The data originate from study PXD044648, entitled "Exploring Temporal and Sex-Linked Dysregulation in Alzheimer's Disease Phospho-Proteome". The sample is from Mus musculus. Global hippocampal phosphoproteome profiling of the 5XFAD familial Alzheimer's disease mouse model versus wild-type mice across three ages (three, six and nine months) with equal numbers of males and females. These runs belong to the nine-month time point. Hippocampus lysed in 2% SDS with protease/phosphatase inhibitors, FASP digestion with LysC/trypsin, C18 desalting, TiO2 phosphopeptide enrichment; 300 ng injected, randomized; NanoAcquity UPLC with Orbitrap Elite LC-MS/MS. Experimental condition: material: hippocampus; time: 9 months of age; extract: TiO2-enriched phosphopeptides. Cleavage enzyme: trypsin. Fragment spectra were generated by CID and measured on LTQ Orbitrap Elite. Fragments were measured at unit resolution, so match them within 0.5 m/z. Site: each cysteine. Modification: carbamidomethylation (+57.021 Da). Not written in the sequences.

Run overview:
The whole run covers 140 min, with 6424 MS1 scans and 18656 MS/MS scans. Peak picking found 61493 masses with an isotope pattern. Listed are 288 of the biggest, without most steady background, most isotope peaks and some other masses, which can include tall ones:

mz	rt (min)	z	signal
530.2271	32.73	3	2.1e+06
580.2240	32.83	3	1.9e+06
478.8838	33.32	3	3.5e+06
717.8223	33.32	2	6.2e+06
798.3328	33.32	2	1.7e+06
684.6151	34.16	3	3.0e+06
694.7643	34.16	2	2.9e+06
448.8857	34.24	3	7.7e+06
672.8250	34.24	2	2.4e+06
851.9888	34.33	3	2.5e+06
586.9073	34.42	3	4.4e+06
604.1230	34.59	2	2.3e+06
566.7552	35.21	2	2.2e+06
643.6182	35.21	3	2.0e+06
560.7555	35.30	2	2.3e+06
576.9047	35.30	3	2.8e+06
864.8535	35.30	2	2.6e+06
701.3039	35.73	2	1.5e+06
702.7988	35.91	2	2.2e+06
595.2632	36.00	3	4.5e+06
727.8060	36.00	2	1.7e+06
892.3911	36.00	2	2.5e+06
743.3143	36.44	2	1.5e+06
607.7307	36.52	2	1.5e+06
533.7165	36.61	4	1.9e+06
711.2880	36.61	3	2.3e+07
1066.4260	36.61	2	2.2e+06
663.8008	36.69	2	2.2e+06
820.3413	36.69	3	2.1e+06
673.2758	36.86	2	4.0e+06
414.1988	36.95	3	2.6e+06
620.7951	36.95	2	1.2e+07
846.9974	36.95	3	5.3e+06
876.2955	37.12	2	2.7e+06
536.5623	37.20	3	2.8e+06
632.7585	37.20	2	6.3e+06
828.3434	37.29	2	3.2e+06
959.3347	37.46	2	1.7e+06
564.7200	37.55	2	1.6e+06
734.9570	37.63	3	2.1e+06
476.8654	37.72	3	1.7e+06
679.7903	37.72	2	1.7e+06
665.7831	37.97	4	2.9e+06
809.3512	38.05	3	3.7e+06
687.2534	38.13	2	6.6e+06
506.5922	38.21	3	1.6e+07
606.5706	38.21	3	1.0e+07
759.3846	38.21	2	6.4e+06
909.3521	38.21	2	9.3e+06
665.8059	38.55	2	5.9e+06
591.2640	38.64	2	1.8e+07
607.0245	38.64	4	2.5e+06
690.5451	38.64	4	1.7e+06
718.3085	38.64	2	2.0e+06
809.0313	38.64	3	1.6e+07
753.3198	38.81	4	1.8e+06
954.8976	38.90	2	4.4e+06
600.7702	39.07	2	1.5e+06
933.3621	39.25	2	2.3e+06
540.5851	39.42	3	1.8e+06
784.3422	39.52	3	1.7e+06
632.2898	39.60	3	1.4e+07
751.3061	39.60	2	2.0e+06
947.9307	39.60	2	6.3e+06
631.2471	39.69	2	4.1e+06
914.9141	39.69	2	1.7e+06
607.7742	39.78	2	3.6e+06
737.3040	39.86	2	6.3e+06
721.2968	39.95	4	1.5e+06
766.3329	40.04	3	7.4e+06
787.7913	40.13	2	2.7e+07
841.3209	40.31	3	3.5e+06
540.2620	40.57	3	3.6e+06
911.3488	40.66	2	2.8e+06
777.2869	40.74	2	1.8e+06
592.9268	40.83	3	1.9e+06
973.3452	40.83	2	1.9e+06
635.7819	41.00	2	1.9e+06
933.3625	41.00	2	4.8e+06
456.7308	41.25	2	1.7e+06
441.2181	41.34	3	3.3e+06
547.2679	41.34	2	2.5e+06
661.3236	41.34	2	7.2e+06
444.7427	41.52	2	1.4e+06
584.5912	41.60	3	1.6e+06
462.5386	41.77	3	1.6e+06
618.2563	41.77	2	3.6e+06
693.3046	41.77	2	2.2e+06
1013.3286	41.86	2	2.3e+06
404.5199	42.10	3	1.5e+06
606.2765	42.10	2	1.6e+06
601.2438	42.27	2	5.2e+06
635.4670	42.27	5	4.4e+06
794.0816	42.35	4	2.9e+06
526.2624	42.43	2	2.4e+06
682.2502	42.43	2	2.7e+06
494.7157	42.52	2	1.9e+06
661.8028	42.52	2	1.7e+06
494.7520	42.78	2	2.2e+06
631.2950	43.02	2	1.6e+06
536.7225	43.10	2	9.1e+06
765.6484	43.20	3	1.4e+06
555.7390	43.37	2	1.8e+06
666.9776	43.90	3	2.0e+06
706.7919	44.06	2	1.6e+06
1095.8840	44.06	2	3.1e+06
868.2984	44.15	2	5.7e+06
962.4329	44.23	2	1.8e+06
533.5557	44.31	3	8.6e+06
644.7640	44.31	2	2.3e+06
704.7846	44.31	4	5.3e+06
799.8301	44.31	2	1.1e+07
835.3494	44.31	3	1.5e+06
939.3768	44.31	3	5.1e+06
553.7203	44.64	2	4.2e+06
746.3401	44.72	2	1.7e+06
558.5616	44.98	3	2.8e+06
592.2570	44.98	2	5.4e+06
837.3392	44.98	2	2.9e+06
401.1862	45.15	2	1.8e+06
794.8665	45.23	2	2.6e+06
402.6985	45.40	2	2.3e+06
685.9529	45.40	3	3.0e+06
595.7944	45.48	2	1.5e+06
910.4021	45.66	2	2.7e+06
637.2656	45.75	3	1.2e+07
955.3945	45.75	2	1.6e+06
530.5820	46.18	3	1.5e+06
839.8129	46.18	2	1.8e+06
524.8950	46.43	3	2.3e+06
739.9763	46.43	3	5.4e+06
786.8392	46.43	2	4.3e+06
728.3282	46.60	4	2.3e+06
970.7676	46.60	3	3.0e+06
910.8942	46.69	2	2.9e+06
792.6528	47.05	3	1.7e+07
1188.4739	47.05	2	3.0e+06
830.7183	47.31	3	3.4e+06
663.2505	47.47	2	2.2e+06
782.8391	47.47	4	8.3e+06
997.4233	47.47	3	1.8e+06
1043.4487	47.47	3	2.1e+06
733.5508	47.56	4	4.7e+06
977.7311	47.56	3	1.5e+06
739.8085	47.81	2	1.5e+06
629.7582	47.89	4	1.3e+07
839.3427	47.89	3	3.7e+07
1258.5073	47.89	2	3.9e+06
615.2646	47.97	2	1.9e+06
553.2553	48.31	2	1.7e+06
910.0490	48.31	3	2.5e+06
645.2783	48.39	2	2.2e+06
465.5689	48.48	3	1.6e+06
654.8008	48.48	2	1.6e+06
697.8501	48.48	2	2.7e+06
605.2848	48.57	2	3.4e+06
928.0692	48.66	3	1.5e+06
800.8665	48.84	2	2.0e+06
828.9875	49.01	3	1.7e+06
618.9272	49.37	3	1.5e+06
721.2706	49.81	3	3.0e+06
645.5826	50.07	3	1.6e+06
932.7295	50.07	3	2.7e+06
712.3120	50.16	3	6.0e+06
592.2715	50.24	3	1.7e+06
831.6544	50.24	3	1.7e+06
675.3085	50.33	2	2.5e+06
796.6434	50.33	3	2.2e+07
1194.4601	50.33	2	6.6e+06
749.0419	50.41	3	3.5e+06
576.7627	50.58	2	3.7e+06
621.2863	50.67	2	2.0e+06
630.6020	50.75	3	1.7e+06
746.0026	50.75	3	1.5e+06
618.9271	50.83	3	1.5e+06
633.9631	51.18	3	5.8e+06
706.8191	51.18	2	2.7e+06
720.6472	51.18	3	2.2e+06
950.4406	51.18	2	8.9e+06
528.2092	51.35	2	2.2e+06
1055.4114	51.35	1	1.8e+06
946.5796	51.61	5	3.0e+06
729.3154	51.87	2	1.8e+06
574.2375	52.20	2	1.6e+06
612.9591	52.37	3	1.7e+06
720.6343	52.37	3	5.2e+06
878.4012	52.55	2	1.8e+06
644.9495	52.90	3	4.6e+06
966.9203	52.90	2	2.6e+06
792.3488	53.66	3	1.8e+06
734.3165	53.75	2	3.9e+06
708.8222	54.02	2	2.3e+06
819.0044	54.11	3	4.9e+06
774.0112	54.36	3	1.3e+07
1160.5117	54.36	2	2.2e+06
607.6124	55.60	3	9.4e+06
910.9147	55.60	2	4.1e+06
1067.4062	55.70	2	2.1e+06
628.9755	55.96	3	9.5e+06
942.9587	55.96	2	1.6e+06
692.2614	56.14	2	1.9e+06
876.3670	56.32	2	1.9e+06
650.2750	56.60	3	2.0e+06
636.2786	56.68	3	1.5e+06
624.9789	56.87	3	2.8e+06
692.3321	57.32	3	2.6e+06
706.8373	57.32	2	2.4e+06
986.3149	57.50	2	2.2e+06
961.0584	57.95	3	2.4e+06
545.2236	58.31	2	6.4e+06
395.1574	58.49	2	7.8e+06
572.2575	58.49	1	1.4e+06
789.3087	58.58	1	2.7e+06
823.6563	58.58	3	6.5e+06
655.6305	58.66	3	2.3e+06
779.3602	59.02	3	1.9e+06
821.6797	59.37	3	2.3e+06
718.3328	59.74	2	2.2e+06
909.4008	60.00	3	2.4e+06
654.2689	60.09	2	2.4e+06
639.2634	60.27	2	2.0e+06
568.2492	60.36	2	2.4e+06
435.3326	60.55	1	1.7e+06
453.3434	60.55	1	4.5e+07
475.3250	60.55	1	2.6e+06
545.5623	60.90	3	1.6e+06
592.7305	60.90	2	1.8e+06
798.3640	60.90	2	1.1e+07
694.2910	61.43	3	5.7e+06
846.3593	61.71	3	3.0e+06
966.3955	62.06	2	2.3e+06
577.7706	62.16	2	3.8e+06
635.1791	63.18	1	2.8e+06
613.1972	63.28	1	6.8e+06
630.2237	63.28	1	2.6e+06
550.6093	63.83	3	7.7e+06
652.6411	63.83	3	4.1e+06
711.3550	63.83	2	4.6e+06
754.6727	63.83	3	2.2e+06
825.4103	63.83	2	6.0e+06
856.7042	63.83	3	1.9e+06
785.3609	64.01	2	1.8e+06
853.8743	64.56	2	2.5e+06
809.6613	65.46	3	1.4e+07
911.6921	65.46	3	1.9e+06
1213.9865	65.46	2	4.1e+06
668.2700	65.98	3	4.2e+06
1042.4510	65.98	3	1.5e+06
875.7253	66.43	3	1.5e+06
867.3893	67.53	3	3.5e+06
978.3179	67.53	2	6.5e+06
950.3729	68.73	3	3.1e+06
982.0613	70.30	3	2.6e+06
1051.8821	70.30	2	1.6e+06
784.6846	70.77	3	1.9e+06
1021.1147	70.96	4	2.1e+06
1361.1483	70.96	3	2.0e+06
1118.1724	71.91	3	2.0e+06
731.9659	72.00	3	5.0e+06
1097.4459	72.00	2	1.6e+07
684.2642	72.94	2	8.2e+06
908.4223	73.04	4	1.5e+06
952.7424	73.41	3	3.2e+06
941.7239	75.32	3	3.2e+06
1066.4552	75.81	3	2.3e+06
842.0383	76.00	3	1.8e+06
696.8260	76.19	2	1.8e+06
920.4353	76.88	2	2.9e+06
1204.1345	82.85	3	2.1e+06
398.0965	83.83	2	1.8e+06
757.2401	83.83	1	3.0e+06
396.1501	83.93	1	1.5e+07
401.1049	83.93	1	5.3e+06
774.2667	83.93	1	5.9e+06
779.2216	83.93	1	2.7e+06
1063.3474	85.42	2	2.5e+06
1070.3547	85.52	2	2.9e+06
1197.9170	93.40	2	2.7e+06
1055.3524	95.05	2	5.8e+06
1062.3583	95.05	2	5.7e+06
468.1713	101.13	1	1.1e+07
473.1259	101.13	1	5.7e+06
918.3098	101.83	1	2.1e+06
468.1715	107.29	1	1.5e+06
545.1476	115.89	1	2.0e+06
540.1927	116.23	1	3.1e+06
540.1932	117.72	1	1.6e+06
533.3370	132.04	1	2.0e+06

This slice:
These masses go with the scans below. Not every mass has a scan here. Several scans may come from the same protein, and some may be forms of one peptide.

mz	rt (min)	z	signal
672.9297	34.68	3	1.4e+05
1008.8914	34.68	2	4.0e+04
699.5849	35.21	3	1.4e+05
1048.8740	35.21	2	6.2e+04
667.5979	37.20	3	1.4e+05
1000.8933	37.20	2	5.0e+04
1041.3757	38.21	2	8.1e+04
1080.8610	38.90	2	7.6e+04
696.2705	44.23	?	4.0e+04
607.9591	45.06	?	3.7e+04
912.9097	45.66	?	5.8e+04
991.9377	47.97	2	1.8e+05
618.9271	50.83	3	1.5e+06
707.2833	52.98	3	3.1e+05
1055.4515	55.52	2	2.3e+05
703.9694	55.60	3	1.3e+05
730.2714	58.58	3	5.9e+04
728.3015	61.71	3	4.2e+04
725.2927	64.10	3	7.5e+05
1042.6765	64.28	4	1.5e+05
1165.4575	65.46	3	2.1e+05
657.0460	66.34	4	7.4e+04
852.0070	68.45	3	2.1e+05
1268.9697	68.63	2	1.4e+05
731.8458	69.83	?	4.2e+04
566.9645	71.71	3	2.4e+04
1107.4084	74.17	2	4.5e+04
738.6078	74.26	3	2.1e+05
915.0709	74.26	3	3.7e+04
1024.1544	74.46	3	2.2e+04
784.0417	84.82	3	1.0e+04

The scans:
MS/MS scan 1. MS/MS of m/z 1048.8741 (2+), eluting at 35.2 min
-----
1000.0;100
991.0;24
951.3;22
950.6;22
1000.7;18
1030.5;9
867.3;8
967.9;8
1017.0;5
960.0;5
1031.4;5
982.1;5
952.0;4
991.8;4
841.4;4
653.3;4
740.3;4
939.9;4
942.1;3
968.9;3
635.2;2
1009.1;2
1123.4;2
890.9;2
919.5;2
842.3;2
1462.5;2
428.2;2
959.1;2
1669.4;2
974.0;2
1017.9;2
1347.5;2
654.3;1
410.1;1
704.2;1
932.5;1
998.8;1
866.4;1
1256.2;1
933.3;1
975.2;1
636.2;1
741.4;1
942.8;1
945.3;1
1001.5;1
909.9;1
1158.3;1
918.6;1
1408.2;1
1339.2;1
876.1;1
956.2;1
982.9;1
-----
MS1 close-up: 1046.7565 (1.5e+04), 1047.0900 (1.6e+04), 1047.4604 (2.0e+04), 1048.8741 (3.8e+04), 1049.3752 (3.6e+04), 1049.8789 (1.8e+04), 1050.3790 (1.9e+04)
Proposed sequence: AM(+15.99)GDEDS(+79.97)GDS(+79.97)DTSPKPSPK
P(correct): 90%
Alternatives: none in contention
Peak identities: 1000.0: precursor-H3PO4^2, 841.4: y8, 653.3: y6, 740.3: y7, 939.9: y17^2, 635.2: b6, 1123.4: y10, 890.9: y17-H3PO4^2, 842.3: y8 M+1, 1462.5: y13, 428.2: y4, 654.3: y6 M+1, 704.2: b7-H3PO4, 1256.2: b11, 741.4: y7 M+1, 1158.3: b11-H3PO4, 1339.2: b12-H2O, 876.1: b9-H3PO4, 956.2: b9-H2O

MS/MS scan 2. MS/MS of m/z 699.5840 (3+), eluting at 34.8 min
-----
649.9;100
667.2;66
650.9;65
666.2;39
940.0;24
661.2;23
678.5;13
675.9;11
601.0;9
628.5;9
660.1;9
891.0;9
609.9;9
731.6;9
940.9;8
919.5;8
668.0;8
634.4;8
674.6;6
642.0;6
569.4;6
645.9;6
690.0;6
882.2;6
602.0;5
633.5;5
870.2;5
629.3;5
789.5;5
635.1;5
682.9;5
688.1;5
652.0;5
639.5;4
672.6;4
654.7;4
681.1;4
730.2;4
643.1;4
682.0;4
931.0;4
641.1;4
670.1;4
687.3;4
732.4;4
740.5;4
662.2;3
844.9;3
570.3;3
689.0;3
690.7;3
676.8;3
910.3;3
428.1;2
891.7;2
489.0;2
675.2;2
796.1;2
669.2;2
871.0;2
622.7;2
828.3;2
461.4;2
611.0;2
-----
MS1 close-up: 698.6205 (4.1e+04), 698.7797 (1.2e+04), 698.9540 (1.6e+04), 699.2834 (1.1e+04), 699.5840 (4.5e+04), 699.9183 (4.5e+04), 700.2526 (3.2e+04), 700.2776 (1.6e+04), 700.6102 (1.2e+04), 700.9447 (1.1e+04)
Proposed sequence: AM(+15.99)GDEDSGDS(+79.97)DTS(+79.97)PKPSPK
P(correct): 30%
Alternatives: AM(+15.99)GDEDSGDSDTS(+79.97)PKPS(+79.97)PK - 20%; AM(+15.99)GDEDSGDS(+79.97)DT(+79.97)SPKPSPK - 10%; AM(+15.99)GDEDSGDS(+79.97)DTSPKPS(+79.97)PK - 10%
Peak identities under the best match: 667.2: precursor-H3PO4^3, 940.0: y17^2, 675.9: y18^3, 660.1: y11^2, 891.0: y17-H3PO4^2, 731.6: y13^2

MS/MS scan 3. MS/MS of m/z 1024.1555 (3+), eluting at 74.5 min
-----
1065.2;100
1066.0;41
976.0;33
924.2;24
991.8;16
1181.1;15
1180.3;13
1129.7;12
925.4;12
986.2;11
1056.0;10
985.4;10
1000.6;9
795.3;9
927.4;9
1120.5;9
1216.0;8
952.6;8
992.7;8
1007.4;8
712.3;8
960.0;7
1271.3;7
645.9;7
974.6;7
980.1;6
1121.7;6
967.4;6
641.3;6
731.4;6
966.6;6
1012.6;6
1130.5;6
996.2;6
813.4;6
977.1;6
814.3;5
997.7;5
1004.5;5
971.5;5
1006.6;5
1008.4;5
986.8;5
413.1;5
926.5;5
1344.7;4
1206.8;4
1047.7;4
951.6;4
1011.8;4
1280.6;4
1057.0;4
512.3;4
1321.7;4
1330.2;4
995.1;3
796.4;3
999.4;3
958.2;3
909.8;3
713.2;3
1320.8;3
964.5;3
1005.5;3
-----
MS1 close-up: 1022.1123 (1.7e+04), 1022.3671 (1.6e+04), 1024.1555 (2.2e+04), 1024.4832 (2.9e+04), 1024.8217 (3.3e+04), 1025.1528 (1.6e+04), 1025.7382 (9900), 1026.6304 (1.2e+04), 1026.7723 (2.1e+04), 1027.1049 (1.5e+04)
Proposed sequence: (+42.01)-ATVVVEATEPEPSGSIGNPAASTS(+79.97)PSLSHR
P(correct): 50%
Alternatives: (+42.01)-ATVVVEATEPEPSGSIGNPAASTSPSLS(+79.97)HR - 20%; (+42.01)-ATVVVEATEPEPSGSIGNPAASTSPS(+79.97)LSHR - 10%; (+42.01)-ATVVVEATEPEPSGSIGNPAAST(+79.97)SPSLSHR - 5%
Peak identities under the best match: 1065.2: y21^2, 991.8: precursor-H3PO4^3, 1180.3: y23^2, 1129.7: y22^2, 1056.0: y21-H2O^2, 795.3: b8-H2O, 1120.5: y22-H2O^2, 1216.0: y24^2, 712.3: b7, 641.3: b6, 813.4: b8, 413.1: b4, 796.4: b8-H2O M+1, 713.2: b7 M+1, 964.5: y8

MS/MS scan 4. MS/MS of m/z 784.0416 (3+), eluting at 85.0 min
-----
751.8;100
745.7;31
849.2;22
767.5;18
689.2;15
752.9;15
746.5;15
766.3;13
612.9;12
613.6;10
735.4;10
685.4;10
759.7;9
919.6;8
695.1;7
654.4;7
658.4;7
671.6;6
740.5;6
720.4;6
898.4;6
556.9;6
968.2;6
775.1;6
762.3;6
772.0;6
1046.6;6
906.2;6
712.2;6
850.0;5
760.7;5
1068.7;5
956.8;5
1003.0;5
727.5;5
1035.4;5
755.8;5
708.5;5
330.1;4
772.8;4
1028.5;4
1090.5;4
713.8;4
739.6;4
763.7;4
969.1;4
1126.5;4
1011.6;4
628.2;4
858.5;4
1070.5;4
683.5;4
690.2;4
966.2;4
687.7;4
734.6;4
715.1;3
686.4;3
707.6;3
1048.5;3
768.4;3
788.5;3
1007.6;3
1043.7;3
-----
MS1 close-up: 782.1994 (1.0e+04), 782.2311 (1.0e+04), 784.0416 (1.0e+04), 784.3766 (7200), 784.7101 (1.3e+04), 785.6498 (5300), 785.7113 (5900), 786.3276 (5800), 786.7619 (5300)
Proposed sequence: IGS(+79.97)TTNPFLDIPHDPNAAVYK
P(correct): 55%
Alternatives: IGST(+79.97)TNPFLDIPHDPNAAVYK - 25%; IGSTT(+79.97)NPFLDIPHDPNAAVYK - 10%
Peak identities under the best match: 751.8: precursor-H3PO4^3, 745.7: b14-H3PO4^2, 849.2: y15^2, 612.9: y11^2, 654.4: b6, 898.4: b8, 762.3: y7, 1028.5: b10-H3PO4, 1090.5: y19^2, 1126.5: b10, 1011.6: b9

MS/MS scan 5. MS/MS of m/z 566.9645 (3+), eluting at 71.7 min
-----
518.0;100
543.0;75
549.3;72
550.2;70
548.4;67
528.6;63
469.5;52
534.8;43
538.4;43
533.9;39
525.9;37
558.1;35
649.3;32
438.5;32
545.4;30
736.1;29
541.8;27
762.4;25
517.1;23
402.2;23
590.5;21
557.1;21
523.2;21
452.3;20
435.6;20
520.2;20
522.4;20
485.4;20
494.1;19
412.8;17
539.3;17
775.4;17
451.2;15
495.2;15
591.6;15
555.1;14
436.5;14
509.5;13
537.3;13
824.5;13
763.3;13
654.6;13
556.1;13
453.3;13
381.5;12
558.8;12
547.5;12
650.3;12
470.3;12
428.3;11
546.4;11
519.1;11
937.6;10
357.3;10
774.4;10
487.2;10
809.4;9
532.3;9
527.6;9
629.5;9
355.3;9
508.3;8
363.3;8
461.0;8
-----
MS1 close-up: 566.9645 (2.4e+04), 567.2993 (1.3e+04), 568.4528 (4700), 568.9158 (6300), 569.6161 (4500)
Proposed sequence: DIKPQLELIEDEEK
P(correct): 75%
Alternatives: none in contention
Peak identities: 469.5: b8^2, 525.9: b9^2, 649.3: y5, 438.5: y7^2, 736.1: y12^2, 762.4: y6, 590.5: b10^2, 520.2: y4, 412.8: b7^2, 824.5: b7, 763.3: y6 M+1, 650.3: y5 M+1, 937.6: b8, 357.3: b3

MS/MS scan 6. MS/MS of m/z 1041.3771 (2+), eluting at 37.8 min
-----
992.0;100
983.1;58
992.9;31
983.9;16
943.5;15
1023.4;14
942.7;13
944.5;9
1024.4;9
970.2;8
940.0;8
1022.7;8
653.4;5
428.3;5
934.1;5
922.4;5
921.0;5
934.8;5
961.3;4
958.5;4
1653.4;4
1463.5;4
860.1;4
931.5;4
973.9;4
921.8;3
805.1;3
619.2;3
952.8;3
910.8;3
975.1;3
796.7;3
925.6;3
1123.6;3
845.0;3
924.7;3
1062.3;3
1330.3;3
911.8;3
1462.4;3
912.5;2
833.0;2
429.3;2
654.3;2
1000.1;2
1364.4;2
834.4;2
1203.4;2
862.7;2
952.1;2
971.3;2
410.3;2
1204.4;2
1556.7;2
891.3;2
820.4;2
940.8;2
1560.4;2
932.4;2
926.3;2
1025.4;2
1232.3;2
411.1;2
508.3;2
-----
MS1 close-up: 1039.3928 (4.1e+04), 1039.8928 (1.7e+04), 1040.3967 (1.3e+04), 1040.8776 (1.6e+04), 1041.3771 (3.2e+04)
Proposed sequence: AMGDEDS(+79.97)GDSDTS(+79.97)PKPSPK selected as M+1
P(correct): 80%
Alternatives: AMGDEDSGDS(+79.97)DTS(+79.97)PKPSPK selected as M+1 - 10%
Peak identities under the best match: 992.0: precursor-H3PO4^2, 940.0: y17^2, 653.4: y6, 428.3: y4, 1653.4: b15, 619.2: b6, 1123.6: y10, 1062.3: b11-H3PO4, 1330.3: b13-H3PO4, 1462.4: y13, 654.3: y6 M+1, 1364.4: y13-H3PO4, 410.3: y4-H2O, 820.4: y7

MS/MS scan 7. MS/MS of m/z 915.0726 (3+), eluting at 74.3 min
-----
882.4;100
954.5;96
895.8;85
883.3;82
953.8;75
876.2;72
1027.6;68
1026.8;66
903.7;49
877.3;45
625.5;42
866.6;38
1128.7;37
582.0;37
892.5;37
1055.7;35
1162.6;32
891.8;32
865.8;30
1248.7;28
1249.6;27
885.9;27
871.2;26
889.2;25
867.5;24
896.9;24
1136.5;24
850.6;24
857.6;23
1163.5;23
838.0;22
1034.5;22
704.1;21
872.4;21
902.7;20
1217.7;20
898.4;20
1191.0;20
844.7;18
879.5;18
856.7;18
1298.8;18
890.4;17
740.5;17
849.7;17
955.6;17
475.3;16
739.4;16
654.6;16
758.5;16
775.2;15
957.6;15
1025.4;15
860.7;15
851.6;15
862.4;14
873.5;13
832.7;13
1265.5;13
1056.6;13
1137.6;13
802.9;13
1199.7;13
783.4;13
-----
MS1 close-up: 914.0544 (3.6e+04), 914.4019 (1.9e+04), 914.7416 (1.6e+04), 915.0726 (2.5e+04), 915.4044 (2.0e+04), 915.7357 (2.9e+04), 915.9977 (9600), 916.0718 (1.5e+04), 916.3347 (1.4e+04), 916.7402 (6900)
Proposed sequence: DVMSDETNNEETESPSQEFVNITK
P(correct): 85%
Alternatives: none in contention
Peak identities: 625.5: y11^2, 582.0: y10^2, 892.5: b8, 1162.6: y10, 1248.7: b22^2, 850.6: y7, 1163.5: y10 M+1, 740.5: y13^2, 475.3: y4, 851.6: y7 M+1, 1265.5: y22^2, 1199.7: y21^2

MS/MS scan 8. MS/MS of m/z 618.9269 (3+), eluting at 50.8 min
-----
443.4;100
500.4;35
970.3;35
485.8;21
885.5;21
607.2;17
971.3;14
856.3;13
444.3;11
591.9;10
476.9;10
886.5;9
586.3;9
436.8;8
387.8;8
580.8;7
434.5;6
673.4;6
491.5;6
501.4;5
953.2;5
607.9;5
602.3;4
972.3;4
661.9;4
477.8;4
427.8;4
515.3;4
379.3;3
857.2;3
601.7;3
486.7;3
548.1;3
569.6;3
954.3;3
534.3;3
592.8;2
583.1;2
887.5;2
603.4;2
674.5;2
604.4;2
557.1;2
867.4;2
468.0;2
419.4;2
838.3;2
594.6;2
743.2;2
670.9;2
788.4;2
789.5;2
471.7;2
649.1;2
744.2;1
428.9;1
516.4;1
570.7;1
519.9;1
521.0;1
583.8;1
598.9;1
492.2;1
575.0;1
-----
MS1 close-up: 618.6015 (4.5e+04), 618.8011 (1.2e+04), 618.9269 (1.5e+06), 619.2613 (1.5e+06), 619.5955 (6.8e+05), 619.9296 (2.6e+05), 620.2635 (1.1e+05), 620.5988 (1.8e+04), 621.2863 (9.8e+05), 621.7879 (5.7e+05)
Proposed sequence: S(+79.97)HSS(+79.97)PSLNPDASPVTAK
P(correct): 50%
Alternatives: SHS(+79.97)S(+79.97)PSLNPDASPVTAK - 25%; S(+79.97)HS(+79.97)SPSLNPDASPVTAK - 15%
Peak identities under the best match: 443.4: y9^2, 500.4: y10^2, 970.3: b8, 485.8: b8^2, 885.5: y9, 971.3: b8 M+1, 856.3: b7, 591.9: b10^2, 476.9: b8-H2O^2, 886.5: y9 M+1, 586.3: precursor-H3PO4^3, 436.8: b8-H3PO4^2, 673.4: y7, 953.2: b8-NH3, 602.3: y6, 515.3: y5, 857.2: b7 M+1, 954.3: b8-NH3 M+1, 534.3: b9^2, 603.4: y6 M+1, 674.5: y7 M+1, 516.4: y5 M+1

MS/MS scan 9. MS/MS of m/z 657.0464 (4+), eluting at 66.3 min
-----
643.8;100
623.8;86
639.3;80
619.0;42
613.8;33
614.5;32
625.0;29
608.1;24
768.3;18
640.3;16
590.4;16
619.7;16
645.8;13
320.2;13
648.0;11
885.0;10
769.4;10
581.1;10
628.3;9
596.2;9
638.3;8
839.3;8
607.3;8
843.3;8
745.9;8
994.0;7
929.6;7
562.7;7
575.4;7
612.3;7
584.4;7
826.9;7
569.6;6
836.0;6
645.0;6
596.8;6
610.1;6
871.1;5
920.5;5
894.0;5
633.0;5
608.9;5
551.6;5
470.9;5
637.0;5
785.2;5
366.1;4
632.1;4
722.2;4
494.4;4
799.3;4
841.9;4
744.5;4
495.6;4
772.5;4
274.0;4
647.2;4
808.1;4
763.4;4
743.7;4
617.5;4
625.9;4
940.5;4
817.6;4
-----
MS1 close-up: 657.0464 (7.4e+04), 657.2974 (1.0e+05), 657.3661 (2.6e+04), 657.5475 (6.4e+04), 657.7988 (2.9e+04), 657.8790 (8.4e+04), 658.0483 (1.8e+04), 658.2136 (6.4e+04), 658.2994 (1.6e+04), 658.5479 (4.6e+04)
Proposed sequence: ETAAAHQASSS(+79.97)PPIDAATAEPYGFR
P(correct): 55%
Alternatives: ETAAAHQAS(+79.97)SSPPIDAATAEPYGFR - 15%; ETAAAHQASS(+79.97)SPPIDAATAEPYGFR - 15%
Peak identities under the best match: 639.3: y5, 768.3: y6, 640.3: y5 M+1, 320.2: y5^2, 885.0: b18-H2O^2, 769.4: y6 M+1, 581.1: b6, 839.3: y7, 843.3: b17^2, 929.6: b19^2, 894.0: b18^2, 940.5: y8

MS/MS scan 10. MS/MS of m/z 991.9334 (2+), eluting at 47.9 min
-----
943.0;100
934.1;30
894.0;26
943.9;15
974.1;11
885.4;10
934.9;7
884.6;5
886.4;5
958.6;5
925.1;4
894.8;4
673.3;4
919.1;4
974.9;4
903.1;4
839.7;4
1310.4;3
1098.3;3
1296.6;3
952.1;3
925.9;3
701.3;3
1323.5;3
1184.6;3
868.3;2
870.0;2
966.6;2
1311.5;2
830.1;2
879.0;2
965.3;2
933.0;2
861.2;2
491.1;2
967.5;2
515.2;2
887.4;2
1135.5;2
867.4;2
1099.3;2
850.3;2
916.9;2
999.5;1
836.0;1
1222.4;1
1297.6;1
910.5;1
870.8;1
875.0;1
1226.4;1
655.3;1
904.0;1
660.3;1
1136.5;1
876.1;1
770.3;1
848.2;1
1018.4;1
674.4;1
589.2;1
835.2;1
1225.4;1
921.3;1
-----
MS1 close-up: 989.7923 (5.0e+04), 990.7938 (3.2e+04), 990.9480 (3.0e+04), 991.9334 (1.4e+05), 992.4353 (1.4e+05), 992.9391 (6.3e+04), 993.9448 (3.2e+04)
Proposed sequence: KSHS(+79.97)S(+79.97)PSLNPDASPVTAK
P(correct): 65%
Alternatives: KSHSS(+79.97)PS(+79.97)LNPDASPVTAK - 10%; KS(+79.97)HSS(+79.97)PSLNPDASPVTAK - 10%
Peak identities under the best match: 943.0: precursor-H3PO4^2, 885.4: y9, 886.4: b8-H3PO4, 673.3: y7, 1310.4: b11, 1098.3: b9, 1296.6: y13, 868.3: y9-NH3, 870.0: b17-H3PO4^2, 1311.5: b11 M+1, 879.0: y17-H3PO4^2, 887.4: b8-H3PO4 M+1, 1099.3: b9 M+1, 1297.6: y13 M+1, 674.4: y7 M+1, 589.2: b5-H3PO4

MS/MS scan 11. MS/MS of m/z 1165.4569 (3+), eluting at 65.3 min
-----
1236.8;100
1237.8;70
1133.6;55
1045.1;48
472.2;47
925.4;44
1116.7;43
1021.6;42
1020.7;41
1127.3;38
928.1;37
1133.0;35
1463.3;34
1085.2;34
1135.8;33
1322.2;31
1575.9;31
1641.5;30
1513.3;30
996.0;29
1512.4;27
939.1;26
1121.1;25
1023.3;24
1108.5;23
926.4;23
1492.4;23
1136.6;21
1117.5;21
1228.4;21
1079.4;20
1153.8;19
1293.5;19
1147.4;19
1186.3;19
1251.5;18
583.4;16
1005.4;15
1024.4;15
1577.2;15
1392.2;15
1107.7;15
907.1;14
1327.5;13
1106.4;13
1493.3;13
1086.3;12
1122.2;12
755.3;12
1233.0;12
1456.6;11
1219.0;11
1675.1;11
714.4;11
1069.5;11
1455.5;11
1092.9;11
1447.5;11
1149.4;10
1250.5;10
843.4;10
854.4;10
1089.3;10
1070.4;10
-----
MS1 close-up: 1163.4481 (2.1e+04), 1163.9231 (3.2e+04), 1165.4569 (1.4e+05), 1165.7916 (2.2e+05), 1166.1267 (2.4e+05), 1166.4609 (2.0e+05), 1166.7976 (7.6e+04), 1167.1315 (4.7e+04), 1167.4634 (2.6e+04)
Proposed sequence: GSAES(+79.97)PDEGITTTEGEGECEQT(+79.97)PEELEPVEK
P(correct): 80%
Alternatives: GS(+79.97)AESPDEGITTTEGEGECEQT(+79.97)PEELEPVEK - 20%
Peak identities under the best match: 1236.8: y21^2, 472.2: y4, 925.4: b10-H3PO4, 1020.7: y17^2, 1127.3: b12-H3PO4, 1133.0: precursor-H3PO4^3, 1463.3: b27-H3PO4^2, 1085.2: y18^2, 1135.8: y19^2, 1575.9: y27^2, 1641.5: b16, 1513.3: b15 M+1, 1512.4: b15, 1023.3: b10, 926.4: b10-H3PO4 M+1, 1492.4: y26^2, 1228.4: b13-H3PO4, 1293.5: y22^2, 1186.3: y20^2, 1024.4: b10 M+1, 1106.4: b11-H2O, 755.3: b8-H3PO4, 1456.6: b14 M+1, 714.4: y6, 1069.5: y9, 1455.5: b14, 1447.5: b26^2, 1250.5: y10, 843.4: y7

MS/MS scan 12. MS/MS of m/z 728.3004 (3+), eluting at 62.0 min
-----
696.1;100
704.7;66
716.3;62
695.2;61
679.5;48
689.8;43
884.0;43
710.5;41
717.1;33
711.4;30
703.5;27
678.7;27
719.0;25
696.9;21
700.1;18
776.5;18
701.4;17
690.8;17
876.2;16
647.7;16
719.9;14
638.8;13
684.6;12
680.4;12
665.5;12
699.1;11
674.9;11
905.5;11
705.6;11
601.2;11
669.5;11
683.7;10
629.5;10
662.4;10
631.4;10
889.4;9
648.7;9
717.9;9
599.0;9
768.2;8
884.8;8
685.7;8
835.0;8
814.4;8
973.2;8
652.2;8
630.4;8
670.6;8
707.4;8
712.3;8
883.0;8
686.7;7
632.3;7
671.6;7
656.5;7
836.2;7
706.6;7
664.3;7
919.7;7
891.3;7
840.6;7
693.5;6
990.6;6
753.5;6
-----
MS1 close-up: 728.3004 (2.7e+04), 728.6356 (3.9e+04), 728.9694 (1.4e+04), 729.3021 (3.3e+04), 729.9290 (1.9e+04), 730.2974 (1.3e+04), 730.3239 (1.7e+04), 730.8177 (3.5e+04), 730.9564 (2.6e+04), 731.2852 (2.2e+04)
Proposed sequence: GDMISQSGLS(+79.97)NSTESLDSM(+15.99)K
P(correct): 50%
Alternatives: GDMISQSGLSNS(+79.97)TESLDSM(+15.99)K - 25%; GDMISQSGLSNST(+79.97)ESLDSM(+15.99)K - 5%; GDMISQSGLSNSTESLDS(+79.97)M(+15.99)K - 5%
Peak identities under the best match: 696.1: y6, 704.7: y12^2, 679.5: b13^2, 884.0: y16^2, 696.9: y6 M+1, 647.7: y11^2, 891.3: y17-H3PO4^2

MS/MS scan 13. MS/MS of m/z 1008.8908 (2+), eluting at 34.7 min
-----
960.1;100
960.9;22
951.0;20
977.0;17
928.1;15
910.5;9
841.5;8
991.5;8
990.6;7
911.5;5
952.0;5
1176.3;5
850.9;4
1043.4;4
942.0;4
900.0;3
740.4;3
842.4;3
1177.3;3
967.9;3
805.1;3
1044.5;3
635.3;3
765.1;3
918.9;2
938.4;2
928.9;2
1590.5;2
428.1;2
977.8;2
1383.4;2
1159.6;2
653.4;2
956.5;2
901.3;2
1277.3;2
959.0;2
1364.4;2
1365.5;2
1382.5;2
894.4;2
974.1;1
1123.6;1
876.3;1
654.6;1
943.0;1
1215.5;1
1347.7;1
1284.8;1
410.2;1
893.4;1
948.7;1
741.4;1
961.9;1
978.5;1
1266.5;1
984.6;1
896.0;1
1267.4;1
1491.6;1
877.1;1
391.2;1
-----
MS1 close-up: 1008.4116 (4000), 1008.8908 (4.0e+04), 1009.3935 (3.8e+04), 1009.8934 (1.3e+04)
Compared with scan 1, this peptide measures about 79.97 Da lighter. Recurring here: that scan's b6, y4, y6, y7 and y8. Shifted by that mass, divided by the ion's charge: that scan's b11 to 1176.3, y10 to 1043.4, y17^2 to 900.0.
Proposed sequence: AM(+15.99)GDEDS(+79.97)GDSDTSPKPSPK
P(correct): 70%
Alternatives: AM(+15.99)GDEDSGDS(+79.97)DTSPKPSPK - 30%
Peak identities under the best match: 960.1: precursor-H3PO4^2, 841.5: y8, 1176.3: b11, 850.9: y17-H3PO4^2, 1043.4: y10, 900.0: y17^2, 740.4: y7, 842.4: y8 M+1, 1177.3: b11 M+1, 1044.5: y10 M+1, 635.3: b6, 938.4: y9-H2O, 428.1: y4, 653.4: y6, 1277.3: b12, 876.3: b9-H3PO4, 741.4: y7 M+1, 1491.6: b15-H3PO4

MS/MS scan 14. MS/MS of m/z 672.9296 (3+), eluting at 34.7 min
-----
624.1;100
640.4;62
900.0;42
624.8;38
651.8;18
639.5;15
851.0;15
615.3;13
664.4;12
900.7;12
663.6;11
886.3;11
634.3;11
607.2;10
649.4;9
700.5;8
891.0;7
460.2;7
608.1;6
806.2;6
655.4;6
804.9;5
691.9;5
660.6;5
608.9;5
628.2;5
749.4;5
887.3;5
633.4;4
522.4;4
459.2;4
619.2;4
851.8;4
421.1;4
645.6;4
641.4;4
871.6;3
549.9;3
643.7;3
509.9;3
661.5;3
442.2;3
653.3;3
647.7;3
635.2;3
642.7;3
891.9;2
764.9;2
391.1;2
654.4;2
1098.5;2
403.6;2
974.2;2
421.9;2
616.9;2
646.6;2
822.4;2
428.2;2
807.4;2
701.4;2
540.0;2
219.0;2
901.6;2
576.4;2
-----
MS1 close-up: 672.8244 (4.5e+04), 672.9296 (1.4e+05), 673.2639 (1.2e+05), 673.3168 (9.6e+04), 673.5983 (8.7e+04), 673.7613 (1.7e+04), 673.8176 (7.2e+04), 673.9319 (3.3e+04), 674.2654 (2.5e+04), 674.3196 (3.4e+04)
Proposed sequence: AM(+15.99)GDEDS(+79.97)GDSDTSPKPSPK
P(correct): 95%
Alternatives: none in contention
Peak identities: 640.4: precursor-H3PO4^3, 900.0: y17^2, 639.5: b12^2, 851.0: y17-H3PO4^2, 607.2: a6, 649.4: y18^3, 700.5: y14-H3PO4^2, 691.9: y13^2, 749.4: y14^2, 871.6: y16^2, 653.3: y6, 642.7: y13-H3PO4^2, 764.9: y15-H3PO4^2, 391.1: b4, 974.2: b9

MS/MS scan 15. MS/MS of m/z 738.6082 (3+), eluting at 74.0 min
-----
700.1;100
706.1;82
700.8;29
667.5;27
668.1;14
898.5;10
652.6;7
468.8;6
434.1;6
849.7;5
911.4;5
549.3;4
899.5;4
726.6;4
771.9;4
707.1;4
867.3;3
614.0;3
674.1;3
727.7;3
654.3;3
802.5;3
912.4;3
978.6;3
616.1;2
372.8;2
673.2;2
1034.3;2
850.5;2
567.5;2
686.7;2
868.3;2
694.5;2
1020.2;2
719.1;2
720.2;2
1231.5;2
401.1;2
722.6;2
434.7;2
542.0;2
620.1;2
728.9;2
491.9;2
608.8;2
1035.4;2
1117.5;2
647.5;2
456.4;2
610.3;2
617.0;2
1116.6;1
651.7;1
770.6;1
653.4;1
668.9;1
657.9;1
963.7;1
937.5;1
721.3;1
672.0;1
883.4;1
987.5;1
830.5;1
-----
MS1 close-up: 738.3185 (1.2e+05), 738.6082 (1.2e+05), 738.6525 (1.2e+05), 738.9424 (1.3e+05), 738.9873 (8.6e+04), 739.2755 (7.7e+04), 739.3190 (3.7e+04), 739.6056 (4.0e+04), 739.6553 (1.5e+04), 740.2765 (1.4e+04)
Proposed sequence: EECPRPMS(+79.97)IS(+79.97)PPDFS(+79.97)PK
P(correct): 95%
Alternatives: none in contention
Peak identities: 706.1: precursor-H3PO4^3, 898.5: y14^2, 468.8: y8-H3PO4^2, 434.1: y7^2, 867.3: y7, 654.3: b5-H2O, 978.6: y15^2, 673.2: y5, 868.3: y7 M+1

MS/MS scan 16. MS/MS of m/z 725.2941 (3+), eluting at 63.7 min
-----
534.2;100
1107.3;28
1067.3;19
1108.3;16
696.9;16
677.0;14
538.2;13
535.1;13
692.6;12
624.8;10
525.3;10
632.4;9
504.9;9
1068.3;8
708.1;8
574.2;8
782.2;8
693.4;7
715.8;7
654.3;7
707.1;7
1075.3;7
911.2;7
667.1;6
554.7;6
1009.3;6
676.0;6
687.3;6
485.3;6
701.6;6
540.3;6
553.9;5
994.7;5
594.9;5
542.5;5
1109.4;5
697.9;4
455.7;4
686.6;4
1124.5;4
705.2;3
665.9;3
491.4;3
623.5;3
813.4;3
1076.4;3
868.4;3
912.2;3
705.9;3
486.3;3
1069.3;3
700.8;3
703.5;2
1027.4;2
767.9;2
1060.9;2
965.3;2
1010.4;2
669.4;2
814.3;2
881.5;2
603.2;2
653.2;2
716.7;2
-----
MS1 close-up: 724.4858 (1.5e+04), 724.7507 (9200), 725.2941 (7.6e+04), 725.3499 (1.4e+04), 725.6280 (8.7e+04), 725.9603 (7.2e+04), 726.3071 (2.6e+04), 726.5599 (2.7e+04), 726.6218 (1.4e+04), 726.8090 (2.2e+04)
Proposed sequence: ASLS(+79.97)PMDEPVPDSES(+79.97)PVEK
P(correct): 60%
Alternatives: AS(+79.97)LSPMDEPVPDSES(+79.97)PVEK - 20%
Peak identities under the best match: 534.2: y9^2, 1107.3: b10, 1067.3: y9, 1108.3: b10 M+1, 696.9: y12^2, 692.6: precursor-H3PO4^3, 525.3: y9-H2O^2, 632.4: y11^2, 504.9: b9^2 or b10-H3PO4^2, 1068.3: y9 M+1, 782.2: b7, 911.2: b8, 667.1: b6, 705.2: y13-H3PO4^2, 912.2: b8 M+1

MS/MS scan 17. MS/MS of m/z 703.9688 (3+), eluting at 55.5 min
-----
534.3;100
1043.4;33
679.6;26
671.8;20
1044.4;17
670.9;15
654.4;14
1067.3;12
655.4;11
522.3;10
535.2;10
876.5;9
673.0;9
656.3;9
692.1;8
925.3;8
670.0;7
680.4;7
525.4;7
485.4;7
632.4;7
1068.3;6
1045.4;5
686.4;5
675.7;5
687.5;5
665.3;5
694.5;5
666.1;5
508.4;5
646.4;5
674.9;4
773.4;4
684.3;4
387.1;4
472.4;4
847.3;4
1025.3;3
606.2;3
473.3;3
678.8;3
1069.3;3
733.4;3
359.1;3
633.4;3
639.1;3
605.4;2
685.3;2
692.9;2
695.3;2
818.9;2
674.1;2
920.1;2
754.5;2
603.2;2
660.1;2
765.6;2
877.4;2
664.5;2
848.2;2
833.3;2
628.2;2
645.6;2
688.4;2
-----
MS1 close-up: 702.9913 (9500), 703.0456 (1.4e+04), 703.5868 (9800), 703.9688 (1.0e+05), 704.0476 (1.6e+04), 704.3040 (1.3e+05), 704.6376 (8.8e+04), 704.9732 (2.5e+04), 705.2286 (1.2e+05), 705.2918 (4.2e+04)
Proposed sequence: ASLSPM(+15.99)DEPVPDSES(+79.97)PVEK
P(correct): 90%
Alternatives: ASLSPM(+15.99)DEPVPDS(+79.97)ESPVEK - 5%
Peak identities under the best match: 534.3: y9^2, 1043.4: b10, 1044.4: b10 M+1, 1067.3: y9, 522.3: b10^2, 876.5: y15^2, 485.4: y9-H3PO4^2, 632.4: y11^2, 1068.3: y9 M+1, 472.4: y4, 847.3: b8, 359.1: b4, 639.1: y5, 920.1: y16^2, 754.5: y13^2, 848.2: b8 M+1

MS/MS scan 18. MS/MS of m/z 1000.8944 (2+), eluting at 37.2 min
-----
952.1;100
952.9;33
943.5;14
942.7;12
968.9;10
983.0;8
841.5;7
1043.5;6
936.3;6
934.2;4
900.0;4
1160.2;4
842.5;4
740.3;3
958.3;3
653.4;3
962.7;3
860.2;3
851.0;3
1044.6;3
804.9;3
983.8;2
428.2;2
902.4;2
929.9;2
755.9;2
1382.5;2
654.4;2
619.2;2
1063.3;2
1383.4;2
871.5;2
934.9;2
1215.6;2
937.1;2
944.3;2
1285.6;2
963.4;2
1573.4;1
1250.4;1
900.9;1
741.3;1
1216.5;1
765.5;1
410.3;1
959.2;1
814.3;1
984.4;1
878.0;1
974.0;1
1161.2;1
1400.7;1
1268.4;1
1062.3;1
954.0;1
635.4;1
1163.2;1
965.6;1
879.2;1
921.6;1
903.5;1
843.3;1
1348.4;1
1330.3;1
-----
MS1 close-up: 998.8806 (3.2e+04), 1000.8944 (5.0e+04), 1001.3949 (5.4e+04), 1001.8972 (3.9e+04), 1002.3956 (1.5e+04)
Compared with scan 14, the neutral mass is about 15.99 Da lighter. The peaks in common include that scan's y6 and y17^2. Shifted by that mass: scan 14's b9 to 958.3.
Proposed sequence: AMGDEDS(+79.97)GDSDTSPKPSPK
P(correct): 98%
Alternatives: none in contention
Peak identities: 952.1: precursor-H3PO4^2, 841.5: y8, 1043.5: y10, 900.0: y17^2, 1160.2: b11, 842.5: y8 M+1, 958.3: b9, 653.4: y6, 860.2: b9-H3PO4, 851.0: y17-H3PO4^2, 1044.6: y10 M+1, 804.9: y15-H2O^2, 428.2: y4, 1382.5: y13, 619.2: b6, 1383.4: y13 M+1, 1250.4: b13-H3PO4, 959.2: b9 M+1, 1161.2: b11 M+1, 1062.3: b11-H3PO4

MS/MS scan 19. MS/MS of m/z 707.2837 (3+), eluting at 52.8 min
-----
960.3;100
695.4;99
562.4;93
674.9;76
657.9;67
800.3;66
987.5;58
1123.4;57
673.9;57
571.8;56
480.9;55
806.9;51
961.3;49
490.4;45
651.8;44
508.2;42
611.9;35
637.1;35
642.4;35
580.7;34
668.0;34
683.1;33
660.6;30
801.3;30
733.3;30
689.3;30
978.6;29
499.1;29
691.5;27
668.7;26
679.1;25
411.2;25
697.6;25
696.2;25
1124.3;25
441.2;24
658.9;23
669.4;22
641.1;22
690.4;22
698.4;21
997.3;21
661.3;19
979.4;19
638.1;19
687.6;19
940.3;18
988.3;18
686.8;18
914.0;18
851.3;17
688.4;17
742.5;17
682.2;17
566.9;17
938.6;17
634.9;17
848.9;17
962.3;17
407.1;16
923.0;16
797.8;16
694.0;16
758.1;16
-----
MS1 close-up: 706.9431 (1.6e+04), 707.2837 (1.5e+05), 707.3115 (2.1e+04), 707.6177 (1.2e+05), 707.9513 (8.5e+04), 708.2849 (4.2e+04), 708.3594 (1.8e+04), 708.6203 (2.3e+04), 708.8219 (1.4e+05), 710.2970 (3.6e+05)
Proposed sequence: TTRS(+79.97)PDTSAYCYETMEK
P(correct): 70%
Alternatives: TT(+79.97)RSPDTSAYCYETMEK - 10%; TTRSPDT(+79.97)SAYCYETMEK - 10%; T(+79.97)TRSPDTSAYCYETMEK - 10%
Peak identities under the best match: 960.3: y7, 562.4: y8^2, 674.9: precursor-H3PO4^3, 800.3: y6, 987.5: b16^2, 1123.4: y8, 480.9: y7^2, 806.9: b13^2, 961.3: y7 M+1, 508.2: y4, 611.9: b11-H3PO4^2, 637.1: y5, 580.7: b10^2, 660.6: b11^2, 801.3: y6 M+1, 733.3: b12-H2O^2, 499.1: b9^2, 1124.3: y8 M+1, 641.1: y10^2, 997.3: b9, 638.1: y5 M+1, 742.5: b12^2, 938.6: b16-H3PO4^2, 407.1: y3, 923.0: b15^2, 797.8: y13^2 or b13-H2O^2

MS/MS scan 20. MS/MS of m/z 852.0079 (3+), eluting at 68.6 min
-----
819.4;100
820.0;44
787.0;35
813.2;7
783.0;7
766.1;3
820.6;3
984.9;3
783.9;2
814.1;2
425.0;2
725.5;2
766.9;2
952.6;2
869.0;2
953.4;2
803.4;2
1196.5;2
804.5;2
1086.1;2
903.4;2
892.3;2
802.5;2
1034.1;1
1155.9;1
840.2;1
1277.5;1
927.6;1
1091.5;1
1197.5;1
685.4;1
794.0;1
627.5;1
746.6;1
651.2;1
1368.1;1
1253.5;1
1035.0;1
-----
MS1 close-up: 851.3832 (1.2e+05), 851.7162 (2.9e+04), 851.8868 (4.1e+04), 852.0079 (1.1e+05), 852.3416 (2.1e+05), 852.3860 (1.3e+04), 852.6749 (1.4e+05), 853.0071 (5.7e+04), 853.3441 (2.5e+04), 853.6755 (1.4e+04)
Proposed sequence: RES(+79.97)VVS(+79.97)GDDRAEEDMDDVLEK
P(correct): 99%
Alternatives: none in contention
Peak identities: 819.4: precursor-H3PO4^3, 787.0: b13-H2O^2, 783.0: y13^2, 984.9: b17-H3PO4^2, 725.5: y12^2

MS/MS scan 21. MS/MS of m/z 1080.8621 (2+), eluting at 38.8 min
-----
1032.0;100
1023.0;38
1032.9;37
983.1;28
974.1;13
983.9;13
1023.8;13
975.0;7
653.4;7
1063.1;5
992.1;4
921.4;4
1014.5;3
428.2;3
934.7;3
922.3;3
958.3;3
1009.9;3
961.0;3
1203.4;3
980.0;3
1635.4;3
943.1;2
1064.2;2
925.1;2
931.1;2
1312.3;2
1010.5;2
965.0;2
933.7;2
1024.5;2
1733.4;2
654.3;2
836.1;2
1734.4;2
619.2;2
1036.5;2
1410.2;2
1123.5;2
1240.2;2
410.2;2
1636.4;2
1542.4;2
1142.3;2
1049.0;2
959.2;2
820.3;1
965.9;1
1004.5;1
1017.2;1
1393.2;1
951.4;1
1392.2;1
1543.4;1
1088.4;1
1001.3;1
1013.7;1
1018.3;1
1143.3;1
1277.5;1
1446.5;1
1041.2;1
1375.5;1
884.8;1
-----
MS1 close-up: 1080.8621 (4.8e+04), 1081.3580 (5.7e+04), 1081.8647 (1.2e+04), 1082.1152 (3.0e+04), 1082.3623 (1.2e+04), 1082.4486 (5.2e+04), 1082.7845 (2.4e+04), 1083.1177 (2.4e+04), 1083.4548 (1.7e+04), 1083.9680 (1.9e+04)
Proposed sequence: unassigned

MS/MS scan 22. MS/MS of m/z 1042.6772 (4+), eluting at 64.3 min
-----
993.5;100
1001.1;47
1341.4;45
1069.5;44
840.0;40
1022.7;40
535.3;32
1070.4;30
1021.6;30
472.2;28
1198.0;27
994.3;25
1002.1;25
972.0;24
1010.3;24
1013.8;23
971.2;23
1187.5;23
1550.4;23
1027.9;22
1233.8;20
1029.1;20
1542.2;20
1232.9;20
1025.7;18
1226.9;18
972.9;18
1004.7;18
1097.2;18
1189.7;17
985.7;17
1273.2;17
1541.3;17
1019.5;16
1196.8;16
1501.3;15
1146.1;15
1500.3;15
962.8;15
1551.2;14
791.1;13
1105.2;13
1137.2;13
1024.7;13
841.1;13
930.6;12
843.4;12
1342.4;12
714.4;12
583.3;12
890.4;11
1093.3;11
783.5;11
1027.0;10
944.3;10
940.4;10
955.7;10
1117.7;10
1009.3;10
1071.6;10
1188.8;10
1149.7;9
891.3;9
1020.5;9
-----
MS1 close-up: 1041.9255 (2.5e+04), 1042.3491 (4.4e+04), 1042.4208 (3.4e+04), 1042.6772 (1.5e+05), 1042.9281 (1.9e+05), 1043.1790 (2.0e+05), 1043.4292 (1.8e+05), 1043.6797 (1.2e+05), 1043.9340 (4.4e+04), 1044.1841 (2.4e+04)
Proposed sequence: ETEVS(+79.97)KGSAES(+79.97)PDEGITTTEGEGECEQTPEELEPVEK
P(correct): 25%
Alternatives: ETEVSKGS(+79.97)AES(+79.97)PDEGITTTEGEGECEQTPEELEPVEK - 20%; ET(+79.97)EVSKGSAES(+79.97)PDEGITTTEGEGECEQTPEELEPVEK - 10%; ETEVSKGSAES(+79.97)PDEGITTTEGEGECEQT(+79.97)PEELEPVEK - 5%
Peak identities under the best match: 1069.5: y9, 840.0: b16-H3PO4^2, 535.3: y9^2, 1070.4: y9 M+1, 472.2: y4, 1198.0: b22^2, 1550.4: b28^2, 1196.8: y21^2, 1501.3: b28-H3PO4^2, 1146.1: y20^2, 1105.2: b20^2, 843.4: y7, 714.4: y6, 583.3: y5-H2O, 890.4: b17-H3PO4^2

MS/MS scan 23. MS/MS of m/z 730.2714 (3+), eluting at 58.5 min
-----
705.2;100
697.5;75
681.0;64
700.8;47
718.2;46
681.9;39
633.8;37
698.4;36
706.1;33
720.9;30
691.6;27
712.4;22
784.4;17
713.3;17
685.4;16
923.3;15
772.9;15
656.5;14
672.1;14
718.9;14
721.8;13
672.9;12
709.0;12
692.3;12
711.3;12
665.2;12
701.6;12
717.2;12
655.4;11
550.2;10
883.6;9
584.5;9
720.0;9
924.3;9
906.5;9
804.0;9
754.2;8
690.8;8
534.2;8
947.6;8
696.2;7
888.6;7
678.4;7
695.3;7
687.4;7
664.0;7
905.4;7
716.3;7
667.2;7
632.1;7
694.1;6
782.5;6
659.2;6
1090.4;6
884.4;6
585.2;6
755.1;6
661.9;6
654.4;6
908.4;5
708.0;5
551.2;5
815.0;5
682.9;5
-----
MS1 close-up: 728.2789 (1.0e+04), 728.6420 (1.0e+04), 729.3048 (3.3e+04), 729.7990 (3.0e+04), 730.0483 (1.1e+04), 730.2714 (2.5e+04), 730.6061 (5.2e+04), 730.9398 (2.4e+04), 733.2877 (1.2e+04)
Proposed sequence: DYNASASTIS(+79.97)PPSS(+79.97)MEEDK
P(correct): 50%
Alternatives: DYNASASTIS(+79.97)PPS(+79.97)SMEEDK - 40%
Peak identities under the best match: 697.5: precursor-H3PO4^3, 633.8: y10^2, 720.9: b14-H3PO4^2, 784.4: y13^2, 923.3: b9, 550.2: y9^2, 924.3: b9 M+1, 534.2: b5-NH3, 1090.4: b10

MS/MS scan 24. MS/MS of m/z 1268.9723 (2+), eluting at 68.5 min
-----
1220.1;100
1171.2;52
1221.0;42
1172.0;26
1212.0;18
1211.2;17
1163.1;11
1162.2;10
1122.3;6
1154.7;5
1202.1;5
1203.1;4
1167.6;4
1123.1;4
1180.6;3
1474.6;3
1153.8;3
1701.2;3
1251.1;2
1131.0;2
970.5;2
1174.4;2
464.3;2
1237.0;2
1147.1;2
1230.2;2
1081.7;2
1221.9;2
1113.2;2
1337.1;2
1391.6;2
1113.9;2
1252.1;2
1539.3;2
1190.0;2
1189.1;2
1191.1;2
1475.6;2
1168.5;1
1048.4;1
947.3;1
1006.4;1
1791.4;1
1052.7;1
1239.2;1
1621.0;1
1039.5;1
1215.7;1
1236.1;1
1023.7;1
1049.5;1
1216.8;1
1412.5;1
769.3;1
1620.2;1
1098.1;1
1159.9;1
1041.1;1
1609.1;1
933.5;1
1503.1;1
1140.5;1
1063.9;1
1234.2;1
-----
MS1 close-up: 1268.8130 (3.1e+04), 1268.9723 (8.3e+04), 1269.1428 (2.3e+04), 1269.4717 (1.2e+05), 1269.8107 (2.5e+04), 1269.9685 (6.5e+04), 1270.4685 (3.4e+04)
Proposed sequence: IAELEEERS(+79.97)QGS(+79.97)TSNS(+79.97)DWMK
P(correct): 45%
Alternatives: IAELEEERS(+79.97)QGS(+79.97)TS(+79.97)NSDWMK - 35%; IAELEEERS(+79.97)QGS(+79.97)T(+79.97)SNSDWMK - 5%
Peak identities under the best match: 1220.1: precursor-H3PO4^2, 1167.6: b10-H3PO4, 970.5: b8, 1174.4: y10-H3PO4, 464.3: y3, 1391.6: b12-H3PO4, 1168.5: b10-H3PO4 M+1, 1039.5: b9-H3PO4

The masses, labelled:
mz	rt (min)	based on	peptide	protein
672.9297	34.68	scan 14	AM(+15.99)GDEDS(+79.97)GDSDTSPKPSPK	Dlgap1
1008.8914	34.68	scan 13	AM(+15.99)GDEDS(+79.97)GDSDTSPKPSPK (site uncertain)	Dlgap1
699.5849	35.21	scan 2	AM(+15.99)GDEDSGDS(+79.97)DTS(+79.97)PKPSPK (only a guess)	Dlgap1, if the peptide is right
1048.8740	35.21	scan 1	AM(+15.99)GDEDS(+79.97)GDS(+79.97)DTSPKPSPK	Dlgap1
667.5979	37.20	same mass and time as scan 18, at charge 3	AMGDEDS(+79.97)GDSDTSPKPSPK	Dlgap1
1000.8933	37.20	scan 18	AMGDEDS(+79.97)GDSDTSPKPSPK	Dlgap1
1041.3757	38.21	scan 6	AMGDEDS(+79.97)GDSDTS(+79.97)PKPSPK selected as M+1 (site uncertain)	Dlgap1
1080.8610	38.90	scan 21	unlabelled	-
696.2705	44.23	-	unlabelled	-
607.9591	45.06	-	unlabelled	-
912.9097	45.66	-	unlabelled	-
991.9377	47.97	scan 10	KSHS(+79.97)S(+79.97)PSLNPDASPVTAK (site uncertain)	Psd3
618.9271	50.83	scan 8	S(+79.97)HSS(+79.97)PSLNPDASPVTAK (site uncertain)	Psd3
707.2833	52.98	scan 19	TTRS(+79.97)PDTSAYCYETMEK (site uncertain)	Map1b
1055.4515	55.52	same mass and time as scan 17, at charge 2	ASLSPM(+15.99)DEPVPDSES(+79.97)PVEK (site uncertain)	Map1b
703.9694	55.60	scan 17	ASLSPM(+15.99)DEPVPDSES(+79.97)PVEK (site uncertain)	Map1b
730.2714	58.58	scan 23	DYNASASTIS(+79.97)PPSS(+79.97)MEEDK (site uncertain)	Map1b
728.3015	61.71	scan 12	GDMISQSGLS(+79.97)NSTESLDSM(+15.99)K (site uncertain)	Dlgap1
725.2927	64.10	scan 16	ASLS(+79.97)PMDEPVPDSES(+79.97)PVEK (site uncertain)	Map1b
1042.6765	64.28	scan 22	ETEVS(+79.97)KGSAES(+79.97)PDEGITTTEGEGECEQTPEELEPVEK (only a guess)	Map1b, if the peptide is right
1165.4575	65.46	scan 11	GSAES(+79.97)PDEGITTTEGEGECEQT(+79.97)PEELEPVEK (site uncertain)	Map1b
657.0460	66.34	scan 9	ETAAAHQASSS(+79.97)PPIDAATAEPYGFR (site uncertain)	Map1b
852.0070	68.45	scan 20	RES(+79.97)VVS(+79.97)GDDRAEEDMDDVLEK	Map1b
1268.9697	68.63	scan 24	IAELEEERS(+79.97)QGS(+79.97)TSNS(+79.97)DWMK (site uncertain)	Map1b
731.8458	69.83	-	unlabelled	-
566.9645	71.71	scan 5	DIKPQLELIEDEEK (uncertain)	Map1b, if the peptide is right
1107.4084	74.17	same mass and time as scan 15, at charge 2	EECPRPMS(+79.97)IS(+79.97)PPDFS(+79.97)PK	Map1b
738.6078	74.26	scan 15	EECPRPMS(+79.97)IS(+79.97)PPDFS(+79.97)PK	Map1b
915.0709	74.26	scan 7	DVMSDETNNEETESPSQEFVNITK	Map1b
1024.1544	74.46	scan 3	(+42.01)-ATVVVEATEPEPSGSIGNPAASTS(+79.97)PSLSHR (site uncertain)	Map1b
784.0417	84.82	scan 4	IGS(+79.97)TTNPFLDIPHDPNAAVYK (site uncertain)	Psd3

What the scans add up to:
- Scans 1, 6, 12, 13, 14 and 18: 2 peptides of Disks large-associated protein 1 (Dlgap1, Q9D415). These scans cover residues 356-374 and 594-613 of its 992 residues. Scan 2 may belong here too.
- Scans 3, 7, 9, 11, 15, 16, 17, 19, 20, 23 and 24: 10 peptides of Microtubule-associated protein 1B (Map1b, P14873). These scans cover residues 2-31, 328-347, 884-914, 987-1007, 1138-1161, 1195-1213, 1370-1388, 1607-1623, 1805-1829 and 2027-2043 of its 2464 residues. Scans 5 and 22 may belong here too.
- Scans 4, 8 and 10: 3 peptides of PH and SEC7 domain-containing protein 3 (Psd3, Q2PFD7). These scans cover residues 757-777 and 997-1014 of its 1037 residues.